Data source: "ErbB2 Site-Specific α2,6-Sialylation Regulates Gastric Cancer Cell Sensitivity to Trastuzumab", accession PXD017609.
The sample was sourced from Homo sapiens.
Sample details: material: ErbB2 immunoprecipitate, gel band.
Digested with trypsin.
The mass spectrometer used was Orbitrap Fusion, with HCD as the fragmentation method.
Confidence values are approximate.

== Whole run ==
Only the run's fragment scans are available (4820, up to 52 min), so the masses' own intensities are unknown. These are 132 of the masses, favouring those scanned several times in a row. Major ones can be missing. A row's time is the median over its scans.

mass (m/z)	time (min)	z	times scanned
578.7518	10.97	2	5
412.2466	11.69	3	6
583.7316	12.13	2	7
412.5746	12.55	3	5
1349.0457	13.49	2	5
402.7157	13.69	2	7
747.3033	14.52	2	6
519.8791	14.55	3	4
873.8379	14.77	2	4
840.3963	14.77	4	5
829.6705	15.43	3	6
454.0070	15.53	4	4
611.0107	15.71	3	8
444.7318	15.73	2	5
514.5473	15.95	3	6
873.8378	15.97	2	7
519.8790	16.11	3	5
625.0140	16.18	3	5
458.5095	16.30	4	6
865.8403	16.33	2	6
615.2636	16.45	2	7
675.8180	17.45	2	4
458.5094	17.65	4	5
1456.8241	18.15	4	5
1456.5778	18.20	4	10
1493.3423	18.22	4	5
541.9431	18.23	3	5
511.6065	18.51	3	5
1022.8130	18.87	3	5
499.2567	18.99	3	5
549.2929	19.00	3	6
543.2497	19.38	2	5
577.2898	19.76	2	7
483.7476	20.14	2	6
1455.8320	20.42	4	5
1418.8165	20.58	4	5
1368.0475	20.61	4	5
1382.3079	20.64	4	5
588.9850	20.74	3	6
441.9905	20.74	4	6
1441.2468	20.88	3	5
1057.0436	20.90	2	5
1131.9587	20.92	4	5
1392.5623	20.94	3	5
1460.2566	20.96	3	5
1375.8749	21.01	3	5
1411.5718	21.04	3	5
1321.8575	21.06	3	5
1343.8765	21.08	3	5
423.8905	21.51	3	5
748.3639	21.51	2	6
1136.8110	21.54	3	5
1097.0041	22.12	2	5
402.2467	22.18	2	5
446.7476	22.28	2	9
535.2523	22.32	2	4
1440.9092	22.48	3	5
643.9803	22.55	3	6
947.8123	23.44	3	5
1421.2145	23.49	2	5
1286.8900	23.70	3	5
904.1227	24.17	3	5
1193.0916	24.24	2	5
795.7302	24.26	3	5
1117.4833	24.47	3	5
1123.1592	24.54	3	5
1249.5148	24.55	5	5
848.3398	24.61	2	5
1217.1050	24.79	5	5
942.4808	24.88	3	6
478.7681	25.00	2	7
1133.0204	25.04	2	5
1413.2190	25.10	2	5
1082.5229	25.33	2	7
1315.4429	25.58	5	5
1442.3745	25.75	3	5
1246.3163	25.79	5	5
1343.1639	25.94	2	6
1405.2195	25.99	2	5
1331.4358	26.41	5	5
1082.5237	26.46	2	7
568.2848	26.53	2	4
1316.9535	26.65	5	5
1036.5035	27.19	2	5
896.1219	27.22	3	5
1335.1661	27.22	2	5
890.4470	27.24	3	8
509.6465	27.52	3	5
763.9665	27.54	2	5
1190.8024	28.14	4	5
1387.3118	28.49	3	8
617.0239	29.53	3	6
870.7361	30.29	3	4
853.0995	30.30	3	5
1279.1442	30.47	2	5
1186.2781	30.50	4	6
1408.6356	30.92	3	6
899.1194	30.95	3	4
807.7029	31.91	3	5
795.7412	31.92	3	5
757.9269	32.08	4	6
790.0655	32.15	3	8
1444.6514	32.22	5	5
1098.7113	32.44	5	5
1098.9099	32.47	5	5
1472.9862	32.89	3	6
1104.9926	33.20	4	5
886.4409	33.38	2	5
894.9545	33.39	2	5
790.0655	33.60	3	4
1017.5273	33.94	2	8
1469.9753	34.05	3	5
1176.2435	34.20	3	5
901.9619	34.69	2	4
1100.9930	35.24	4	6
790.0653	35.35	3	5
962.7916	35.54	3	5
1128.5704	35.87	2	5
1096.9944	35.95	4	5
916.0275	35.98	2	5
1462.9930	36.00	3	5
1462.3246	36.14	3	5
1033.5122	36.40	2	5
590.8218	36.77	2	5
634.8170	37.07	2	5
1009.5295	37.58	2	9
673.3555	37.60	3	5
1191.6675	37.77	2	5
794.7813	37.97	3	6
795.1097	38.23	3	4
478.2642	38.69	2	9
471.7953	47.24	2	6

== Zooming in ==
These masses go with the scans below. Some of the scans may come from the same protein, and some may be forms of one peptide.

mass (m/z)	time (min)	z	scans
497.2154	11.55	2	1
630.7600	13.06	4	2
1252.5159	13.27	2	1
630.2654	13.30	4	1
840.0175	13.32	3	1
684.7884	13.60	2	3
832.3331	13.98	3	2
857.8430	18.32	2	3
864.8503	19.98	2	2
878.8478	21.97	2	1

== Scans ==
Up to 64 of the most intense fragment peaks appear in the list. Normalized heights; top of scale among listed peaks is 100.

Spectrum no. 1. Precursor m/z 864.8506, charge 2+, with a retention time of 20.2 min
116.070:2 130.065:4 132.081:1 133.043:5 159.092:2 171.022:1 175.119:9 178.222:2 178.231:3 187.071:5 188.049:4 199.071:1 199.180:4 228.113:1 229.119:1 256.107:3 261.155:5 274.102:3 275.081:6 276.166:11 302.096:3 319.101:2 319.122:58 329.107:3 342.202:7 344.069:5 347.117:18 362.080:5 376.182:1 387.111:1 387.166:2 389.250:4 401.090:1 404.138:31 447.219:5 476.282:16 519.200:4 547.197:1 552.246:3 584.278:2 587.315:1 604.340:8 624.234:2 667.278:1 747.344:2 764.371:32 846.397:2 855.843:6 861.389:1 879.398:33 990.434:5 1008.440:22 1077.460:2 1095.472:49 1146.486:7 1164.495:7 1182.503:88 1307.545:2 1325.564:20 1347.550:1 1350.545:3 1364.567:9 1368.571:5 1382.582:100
Candidate: C(cam)WGE(me)SSEDC(cam)QSLTR (fairly confident)
Ions assigned: {"133.043": "a1", "159.092": "imm W", "175.119": "y1", "276.166": "y2", "319.122": "a2", "329.107": "b2-H2O", "347.117": "b2", "387.166": "internal WGE(me)", "389.250": "y3", "404.138": "b3", "476.282": "y4", "519.200": "a4", "547.197": "b4", "587.315": "y5-NH3", "604.340": "y5", "747.344": "y6-NH3", "764.371": "y6", "855.843": "p-H2O++", "861.389": "y7-H2O", "879.398": "y7", "990.434": "y8-H2O", "1008.440": "y8", "1077.460": "y9-H2O", "1095.472": "y9", "1164.495": "y10-H2O", "1182.503": "y10", "1307.545": "y11-H2O", "1325.564": "y11", "1364.567": "y12-H2O", "1382.582": "y12"}

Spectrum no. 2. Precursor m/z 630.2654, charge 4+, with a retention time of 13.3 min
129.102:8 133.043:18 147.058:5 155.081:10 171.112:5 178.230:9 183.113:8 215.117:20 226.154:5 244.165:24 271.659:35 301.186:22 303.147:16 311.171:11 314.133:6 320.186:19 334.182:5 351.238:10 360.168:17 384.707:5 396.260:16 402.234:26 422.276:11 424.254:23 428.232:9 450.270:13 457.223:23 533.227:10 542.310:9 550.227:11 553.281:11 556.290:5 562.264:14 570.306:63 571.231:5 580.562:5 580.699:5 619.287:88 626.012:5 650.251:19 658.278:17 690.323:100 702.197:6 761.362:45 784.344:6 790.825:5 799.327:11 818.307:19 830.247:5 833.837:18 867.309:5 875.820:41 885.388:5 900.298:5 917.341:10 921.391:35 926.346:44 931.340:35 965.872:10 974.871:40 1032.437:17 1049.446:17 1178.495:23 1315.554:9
Candidate: C(cam)K(me)GPLPTDC(cam)C(cam)HEQC(cam)AAGC(cam)TGPK (fairly confident)
Ions assigned: {"129.102": "y1-H2O", "133.043": "a1", "155.081": "internal GP", "226.154": "y2-H2O", "244.165": "y2", "301.186": "y3", "303.147": "b2", "314.133": "internal PTD", "334.182": "b6++", "360.168": "b3", "384.707": "b7++", "402.234": "y4", "457.223": "b4", "533.227": "b13+++", "542.310": "a5", "553.281": "b5-NH3", "562.264": "y5", "570.306": "b5", "619.287": "y6", "626.012": "p-NH3++++", "650.251": "y17+++", "658.278": "y12++", "690.323": "y7", "761.362": "y8", "790.825": "b13-NH3++", "799.327": "b13++", "818.307": "y14++", "867.309": "y15-NH3++", "875.820": "y15++", "917.341": "y16-H2O++", "921.391": "y9", "926.346": "y16++", "965.872": "y17-H2O++", "974.871": "y17++", "1049.446": "y10", "1178.495": "y11", "1315.554": "y12"}

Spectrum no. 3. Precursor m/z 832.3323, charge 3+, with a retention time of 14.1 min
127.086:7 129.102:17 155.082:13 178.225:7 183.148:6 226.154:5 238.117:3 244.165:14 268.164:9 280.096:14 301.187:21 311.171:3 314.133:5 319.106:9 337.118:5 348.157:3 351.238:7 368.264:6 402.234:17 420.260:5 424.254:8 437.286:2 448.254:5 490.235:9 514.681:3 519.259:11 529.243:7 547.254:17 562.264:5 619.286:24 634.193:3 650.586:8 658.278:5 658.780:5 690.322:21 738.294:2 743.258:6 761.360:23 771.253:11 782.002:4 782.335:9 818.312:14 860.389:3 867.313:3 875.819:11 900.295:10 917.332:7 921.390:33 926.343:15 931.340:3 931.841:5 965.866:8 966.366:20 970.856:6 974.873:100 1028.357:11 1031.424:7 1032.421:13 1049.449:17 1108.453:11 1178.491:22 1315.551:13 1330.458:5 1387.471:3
Candidate: C(triox)KGPLPTDC(cam)C(cam)HEQC(cam)AAGC(cam)TGPK (tentative)
Ions assigned: {"127.086": "internal GP-CO", "129.102": "y1-H2O", "155.082": "internal GP", "226.154": "y2-H2O", "244.165": "y2", "268.164": "internal GPL", "280.096": "b2", "301.187": "y3", "314.133": "internal PTD", "319.106": "b3-H2O", "337.118": "b3", "402.234": "y4", "519.259": "a5", "529.243": "b5-H2O", "547.254": "b5", "562.264": "y5", "619.286": "y6", "634.193": "internal PTDC(cam)C(cam)", "658.278": "y12++", "658.780": "y12++ iso1", "690.322": "y7", "738.294": "y13++", "761.360": "y8", "771.253": "internal PTDC(cam)C(cam)H", "782.002": "y21+++", "782.335": "y21+++ iso1", "818.312": "y14++", "867.313": "y15-NH3++", "875.819": "y15++", "921.390": "y9", "926.343": "y16++", "965.866": "y17-H2O++", "966.366": "y17-NH3++", "974.873": "y17++", "1031.424": "y18++", "1032.421": "y10-NH3", "1049.449": "y10", "1108.453": "y20++", "1178.491": "y11", "1315.551": "y12"}

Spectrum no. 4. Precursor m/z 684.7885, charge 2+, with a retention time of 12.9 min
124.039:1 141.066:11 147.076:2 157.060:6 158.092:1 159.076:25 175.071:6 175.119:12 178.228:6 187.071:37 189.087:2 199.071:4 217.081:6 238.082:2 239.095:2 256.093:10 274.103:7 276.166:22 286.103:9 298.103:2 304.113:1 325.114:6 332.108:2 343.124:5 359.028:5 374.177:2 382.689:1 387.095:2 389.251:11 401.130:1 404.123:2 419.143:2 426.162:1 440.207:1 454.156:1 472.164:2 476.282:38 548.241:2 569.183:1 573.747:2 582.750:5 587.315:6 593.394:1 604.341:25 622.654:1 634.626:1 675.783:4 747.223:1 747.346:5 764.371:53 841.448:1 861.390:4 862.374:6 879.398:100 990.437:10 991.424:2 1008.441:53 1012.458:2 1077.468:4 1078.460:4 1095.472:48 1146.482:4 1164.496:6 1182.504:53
Against scan 1, the neutral mass is about 360.12 Da lighter. Shared peaks include scan 1's y3, y4, y5, y6, y7, y8, y9 and y10. Shifted by that mass: that scan's b4 to 187.071 (b2 here).
Candidate: GESSEDC(cam)QSLTR (confident)
Ions assigned: {"147.076": "internal SS-CO", "157.060": "internal SS-H2O", "158.092": "y1-NH3", "159.076": "a2", "175.071": "internal SS", "175.119": "y1", "187.071": "b2", "189.087": "internal ES-CO", "199.071": "internal ES-H2O", "217.081": "internal ES", "256.093": "b3-H2O", "274.103": "b3", "276.166": "y2", "286.103": "internal ESS-H2O", "304.113": "internal ESS", "332.108": "internal SED", "343.124": "b4-H2O", "374.177": "y6-NH3++", "382.689": "y6++", "389.251": "y3", "404.123": "internal DC(cam)Q", "419.143": "internal SSED", "440.207": "y7++", "472.164": "b5-H2O", "476.282": "y4", "548.241": "y9++", "582.750": "y10-H2O++", "587.315": "y5-NH3", "604.341": "y5", "675.783": "p-H2O++", "747.223": "b7-H2O", "747.346": "y6-NH3", "764.371": "y6", "861.390": "y7-H2O", "862.374": "y7-NH3", "879.398": "y7", "990.437": "y8-H2O", "1008.441": "y8", "1077.468": "y9-H2O", "1095.472": "y9", "1164.496": "y10-H2O", "1182.504": "y10"}

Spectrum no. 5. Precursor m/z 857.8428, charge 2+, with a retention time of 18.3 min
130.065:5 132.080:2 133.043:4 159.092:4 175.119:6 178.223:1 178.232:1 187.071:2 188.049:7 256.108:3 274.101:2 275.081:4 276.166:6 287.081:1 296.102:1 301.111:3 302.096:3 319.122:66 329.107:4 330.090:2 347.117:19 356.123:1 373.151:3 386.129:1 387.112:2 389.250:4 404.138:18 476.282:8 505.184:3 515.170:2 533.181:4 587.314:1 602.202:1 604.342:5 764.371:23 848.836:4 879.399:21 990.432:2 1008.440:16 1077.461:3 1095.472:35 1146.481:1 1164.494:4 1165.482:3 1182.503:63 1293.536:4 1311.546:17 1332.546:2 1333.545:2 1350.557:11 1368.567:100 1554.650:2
Relative to scan 1, the neutral mass is about 14.02 Da lighter. Shared peaks include scan 1's y3, y4, y5, y6, y7, y8, y9 and y10. Shifted by that mass: that scan's b4 to 533.181, y11 to 1311.546, y12 to 1368.567.
Candidate: C(cam)WGESSEDC(cam)QSLTR (confident)
Ions assigned: {"133.043": "a1", "159.092": "imm W", "175.119": "y1", "187.071": "internal GE", "274.101": "internal GES", "276.166": "y2", "319.122": "a2", "329.107": "b2-H2O", "347.117": "b2", "373.151": "internal WGE", "386.129": "b3-H2O", "389.250": "y3", "404.138": "b3", "476.282": "y4", "505.184": "a4", "515.170": "b4-H2O", "533.181": "b4", "587.314": "y5-NH3", "602.202": "b5-H2O", "604.342": "y5", "764.371": "y6", "848.836": "p-H2O++", "879.399": "y7", "990.432": "y8-H2O", "1008.440": "y8", "1077.461": "y9-H2O", "1095.472": "y9", "1164.494": "y10-H2O", "1165.482": "y10-NH3", "1182.503": "y10", "1293.536": "y11-H2O", "1311.546": "y11", "1350.557": "y12-H2O", "1368.567": "y12", "1554.650": "y13"}

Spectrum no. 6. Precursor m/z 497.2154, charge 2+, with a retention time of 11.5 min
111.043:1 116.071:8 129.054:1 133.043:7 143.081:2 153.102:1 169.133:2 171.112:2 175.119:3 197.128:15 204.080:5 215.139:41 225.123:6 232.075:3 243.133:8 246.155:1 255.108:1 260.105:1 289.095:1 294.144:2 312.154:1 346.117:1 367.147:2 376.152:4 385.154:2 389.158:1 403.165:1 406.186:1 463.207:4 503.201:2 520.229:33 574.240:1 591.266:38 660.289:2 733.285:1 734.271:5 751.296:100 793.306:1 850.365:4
Candidate: (ac)-TVC(cam)AGGC(cam)AR (fairly confident)
Ions assigned: {"116.071": "a1", "133.043": "imm C(cam)", "175.119": "y1", "204.080": "internal C(cam)A-CO", "215.139": "a2", "225.123": "b2-H2O", "232.075": "internal C(cam)A", "243.133": "b2", "246.155": "y2", "260.105": "internal VC(cam)", "289.095": "internal C(cam)AG", "346.117": "internal C(cam)AGG", "376.152": "y7++", "385.154": "b3-H2O", "389.158": "y3-NH3", "403.165": "b3", "406.186": "y3", "463.207": "y4", "503.201": "y5-NH3", "520.229": "y5", "574.240": "y6-NH3", "591.266": "y6", "734.271": "y7-NH3", "751.296": "y7", "850.365": "y8"}

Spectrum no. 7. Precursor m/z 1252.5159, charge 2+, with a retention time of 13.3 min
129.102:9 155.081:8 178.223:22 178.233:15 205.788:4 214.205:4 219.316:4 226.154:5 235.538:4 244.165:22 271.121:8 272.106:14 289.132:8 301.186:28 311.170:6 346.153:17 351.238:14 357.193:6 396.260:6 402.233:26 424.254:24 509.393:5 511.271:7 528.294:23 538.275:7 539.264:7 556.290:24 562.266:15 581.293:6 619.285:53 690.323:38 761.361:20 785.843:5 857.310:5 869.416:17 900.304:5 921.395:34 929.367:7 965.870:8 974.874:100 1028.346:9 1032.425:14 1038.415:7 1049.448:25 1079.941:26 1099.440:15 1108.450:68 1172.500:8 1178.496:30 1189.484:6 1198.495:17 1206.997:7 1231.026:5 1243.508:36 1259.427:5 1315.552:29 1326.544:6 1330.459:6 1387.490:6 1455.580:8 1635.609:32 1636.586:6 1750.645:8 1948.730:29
Relative to scan 2, this peptide measures about 14.02 Da lighter. The peaks in common include scan 2's y6, y7, y8, y9, y10, y11, y12 and y17++. Moved by the same mass: scan 2's b2 to 289.132, b3 to 346.153, b5 to 556.290.
Candidate: C(cam)KGPLPTDC(cam)C(cam)HEQC(cam)AAGC(cam)TGPK (confident)
Ions assigned: {"129.102": "y1-H2O", "155.081": "internal GP", "226.154": "y2-H2O", "244.165": "y2", "271.121": "b2-H2O", "272.106": "b2-NH3", "289.132": "b2", "301.186": "y3", "346.153": "b3", "396.260": "internal KGPL", "402.233": "y4", "528.294": "a5", "538.275": "b5-H2O", "539.264": "b5-NH3", "556.290": "b5", "562.266": "y5", "619.285": "y6", "690.323": "y7", "761.361": "y8", "869.416": "b8", "921.395": "y9", "965.870": "y17-H2O++", "974.874": "y17++", "1032.425": "y10-NH3", "1049.448": "y10", "1079.941": "y19++", "1099.440": "y20-H2O++", "1108.450": "y20++", "1172.500": "y21++", "1178.496": "y11", "1189.484": "b10", "1243.508": "p-H2O++", "1315.552": "y12", "1326.544": "b11", "1455.580": "b12", "1635.609": "y14", "1750.645": "y15", "1948.730": "y17"}

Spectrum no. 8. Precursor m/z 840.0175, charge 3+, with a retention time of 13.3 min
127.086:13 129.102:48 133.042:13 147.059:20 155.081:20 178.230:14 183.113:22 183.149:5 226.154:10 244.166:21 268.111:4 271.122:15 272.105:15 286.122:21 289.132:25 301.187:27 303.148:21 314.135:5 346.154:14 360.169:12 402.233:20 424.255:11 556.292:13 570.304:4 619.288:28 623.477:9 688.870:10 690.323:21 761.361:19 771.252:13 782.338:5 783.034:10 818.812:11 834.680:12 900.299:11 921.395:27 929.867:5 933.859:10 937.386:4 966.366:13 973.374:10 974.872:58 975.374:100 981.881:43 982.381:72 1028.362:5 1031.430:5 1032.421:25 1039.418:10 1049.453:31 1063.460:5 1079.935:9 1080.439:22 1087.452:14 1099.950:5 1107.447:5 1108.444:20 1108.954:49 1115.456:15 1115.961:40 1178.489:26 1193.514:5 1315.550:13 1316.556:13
Against scan 7, the neutral mass is about 14.01 Da heavier. Recurring here: scan 7's y4, y6, y7, y8, y9, y10, y11 and y12. Moved by the same mass, divided by the ion's charge: scan 7's y17++ to 981.881, y20++ to 1115.456.
Candidate: C(cam)KGPLPTDC(pam)C(cam)HEQC(cam)AAGC(cam)TGPK (leaning)
Ions assigned: {"129.102": "y1-H2O", "133.042": "a1", "226.154": "y2-H2O", "244.166": "y2", "271.122": "b2-H2O", "272.105": "b2-NH3", "289.132": "b2", "301.187": "y3", "314.135": "internal PTD", "346.154": "b3", "402.233": "y4", "556.292": "b5", "619.288": "y6", "690.323": "y7", "761.361": "y8", "921.395": "y9", "973.374": "y17-NH3++", "981.881": "y17++", "982.381": "y17++ iso1", "1031.430": "y10-H2O", "1032.421": "y10-NH3", "1049.453": "y10", "1115.456": "y20++", "1178.489": "y11", "1315.550": "y12", "1316.556": "y12 iso1"}

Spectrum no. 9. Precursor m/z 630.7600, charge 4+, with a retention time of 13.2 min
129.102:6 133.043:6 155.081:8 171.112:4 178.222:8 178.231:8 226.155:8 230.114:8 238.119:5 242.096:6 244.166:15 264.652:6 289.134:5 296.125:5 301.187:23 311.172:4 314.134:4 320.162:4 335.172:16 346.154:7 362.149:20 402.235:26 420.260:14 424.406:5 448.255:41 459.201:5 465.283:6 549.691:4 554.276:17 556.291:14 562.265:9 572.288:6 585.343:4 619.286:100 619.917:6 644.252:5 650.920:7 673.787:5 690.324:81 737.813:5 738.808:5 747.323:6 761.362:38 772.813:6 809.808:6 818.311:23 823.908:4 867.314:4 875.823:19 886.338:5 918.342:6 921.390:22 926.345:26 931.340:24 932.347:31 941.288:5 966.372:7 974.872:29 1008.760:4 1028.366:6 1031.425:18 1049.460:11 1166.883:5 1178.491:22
Relative to scan 7, the neutral mass is about 15.99 Da heavier. Recurring here: that scan's y4, y5, y6, y7, y8, y9, y11 and y17++. Shifted by that mass: scan 7's b5 to 572.288.
Candidate: C(cam)KGP(ox)LPTDC(cam)C(cam)HEQC(cam)AAGC(cam)TGPK (leaning)
Ions assigned: {"129.102": "y1-H2O", "133.043": "a1", "155.081": "internal GP", "226.155": "y2-H2O", "244.166": "y2", "289.134": "b2", "296.125": "internal PTD-H2O", "301.187": "y3", "314.134": "internal PTD", "335.172": "b6++", "346.154": "b3", "402.235": "y4", "459.201": "b4", "554.276": "b5-H2O", "562.265": "y5", "572.288": "b5", "619.286": "y6", "690.324": "y7", "761.362": "y8", "818.311": "y14++", "867.314": "y15-NH3++", "875.823": "y15++", "921.390": "y9", "926.345": "y16++", "974.872": "y17++", "1031.425": "y18++", "1178.491": "y11"}

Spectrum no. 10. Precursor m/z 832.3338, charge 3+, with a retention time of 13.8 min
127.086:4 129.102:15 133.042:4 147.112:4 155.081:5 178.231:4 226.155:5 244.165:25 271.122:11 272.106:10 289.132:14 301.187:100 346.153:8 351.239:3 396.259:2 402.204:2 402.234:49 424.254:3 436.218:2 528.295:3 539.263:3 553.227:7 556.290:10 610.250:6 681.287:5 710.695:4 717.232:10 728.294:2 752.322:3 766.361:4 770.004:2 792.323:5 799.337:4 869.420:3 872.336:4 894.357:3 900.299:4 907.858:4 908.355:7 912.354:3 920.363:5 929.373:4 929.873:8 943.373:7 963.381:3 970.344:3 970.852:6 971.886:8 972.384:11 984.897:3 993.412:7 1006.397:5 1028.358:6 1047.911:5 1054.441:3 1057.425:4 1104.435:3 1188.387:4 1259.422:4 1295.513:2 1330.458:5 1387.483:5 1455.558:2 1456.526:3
Relative to scan 7, the neutral mass is about 9.04 Da lighter. Recurring here: scan 7's b2, b3, b5, b8, y2, y3 and y4. Moved by the same mass: that scan's y5 to 553.227, y6 to 610.250, y7 to 681.287, y8 to 752.322, y9 to 912.354.
Candidate: C(cam)KGPLPTDC(cam)C(cam)HEQC(cam)AAGC(triox)TGPK (fairly confident)
Ions assigned: {"127.086": "internal GP-CO", "129.102": "y1-H2O", "133.042": "a1", "147.112": "y1", "155.081": "internal GP", "226.155": "y2-H2O", "244.165": "y2", "271.122": "b2-H2O", "272.106": "b2-NH3", "289.132": "b2", "301.187": "y3", "346.153": "b3", "396.259": "internal KGPL", "402.234": "y4", "528.295": "a5", "539.263": "b5-NH3", "553.227": "y5", "556.290": "b5", "610.250": "y6", "681.287": "y7", "728.294": "b12++", "752.322": "y8", "792.323": "b13++", "869.420": "b8", "872.336": "b14++", "907.858": "b15++", "908.355": "b15++ iso1", "912.354": "y9", "943.373": "b16++", "963.381": "b17-NH3++", "971.886": "b17++", "972.384": "b17++ iso1"}

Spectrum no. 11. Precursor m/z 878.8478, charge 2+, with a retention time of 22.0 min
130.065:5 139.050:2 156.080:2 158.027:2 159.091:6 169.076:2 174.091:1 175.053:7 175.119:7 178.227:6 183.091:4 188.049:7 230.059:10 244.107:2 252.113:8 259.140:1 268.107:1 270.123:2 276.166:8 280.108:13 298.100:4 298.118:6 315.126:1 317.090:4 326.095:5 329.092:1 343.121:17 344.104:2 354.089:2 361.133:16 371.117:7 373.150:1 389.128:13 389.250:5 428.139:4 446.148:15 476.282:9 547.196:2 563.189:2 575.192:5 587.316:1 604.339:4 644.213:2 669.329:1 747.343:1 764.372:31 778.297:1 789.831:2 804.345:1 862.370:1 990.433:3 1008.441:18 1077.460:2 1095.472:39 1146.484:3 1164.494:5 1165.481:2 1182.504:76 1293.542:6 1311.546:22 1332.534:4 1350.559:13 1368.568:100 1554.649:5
Against scan 5, this peptide measures about 42.01 Da heavier. The peaks in common include that scan's y5, y6, y8, y9, y10, y11, y12 and y13. Moved by the same mass: that scan's b2 to 389.128, b3 to 446.148, b4 to 575.192.
Candidate: (ac)-C(cam)WGESSEDC(cam)QSLTR (fairly confident)
Ions assigned: {"159.091": "imm W", "175.053": "a1", "175.119": "y1", "244.107": "internal WG", "259.140": "y2-NH3", "276.166": "y2", "361.133": "a2", "371.117": "b2-H2O", "373.150": "internal WGE", "389.128": "b2", "389.250": "y3", "428.139": "b3-H2O", "446.148": "b3", "476.282": "y4", "547.196": "a4", "575.192": "b4", "587.316": "y5-NH3", "604.339": "y5", "644.213": "b5-H2O", "747.343": "y6-NH3", "764.372": "y6", "862.370": "y7-NH3", "990.433": "y8-H2O", "1008.441": "y8", "1077.460": "y9-H2O", "1095.472": "y9", "1164.494": "y10-H2O", "1165.481": "y10-NH3", "1182.504": "y10", "1293.542": "y11-H2O", "1311.546": "y11", "1350.559": "y12-H2O", "1368.568": "y12", "1554.649": "y13"}

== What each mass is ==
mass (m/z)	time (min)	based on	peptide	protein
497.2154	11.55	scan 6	(ac)-TVC(cam)AGGC(cam)AR	ERBB2
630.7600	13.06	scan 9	C(cam)KGP(ox)LPTDC(cam)C(cam)HEQC(cam)AAGC(cam)TGPK (uncertain)	ERBB2, if the peptide is right
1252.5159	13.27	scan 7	C(cam)KGPLPTDC(cam)C(cam)HEQC(cam)AAGC(cam)TGPK	ERBB2
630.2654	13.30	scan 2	C(cam)K(me)GPLPTDC(cam)C(cam)HEQC(cam)AAGC(cam)TGPK	ERBB2
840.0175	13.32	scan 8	C(cam)KGPLPTDC(pam)C(cam)HEQC(cam)AAGC(cam)TGPK (uncertain)	ERBB2, if the peptide is right
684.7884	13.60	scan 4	GESSEDC(cam)QSLTR	ERBB2
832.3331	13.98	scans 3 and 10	C(cam)KGPLPTDC(cam)C(cam)HEQC(cam)AAGC(triox)TGPK	ERBB2
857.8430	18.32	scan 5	C(cam)WGESSEDC(cam)QSLTR	ERBB2
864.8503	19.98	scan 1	C(cam)WGE(me)SSEDC(cam)QSLTR	ERBB2
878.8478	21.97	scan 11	(ac)-C(cam)WGESSEDC(cam)QSLTR	ERBB2

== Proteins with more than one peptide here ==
- Scans 1, 2, 4, 5, 6, 7, 10 and 11: 4 peptides of Receptor tyrosine-protein kinase erbB-2 (ERBB2, P04626). These scans cover residues 204-248 of its 1255 residues. Scans 3, 8 and 9 may belong here too.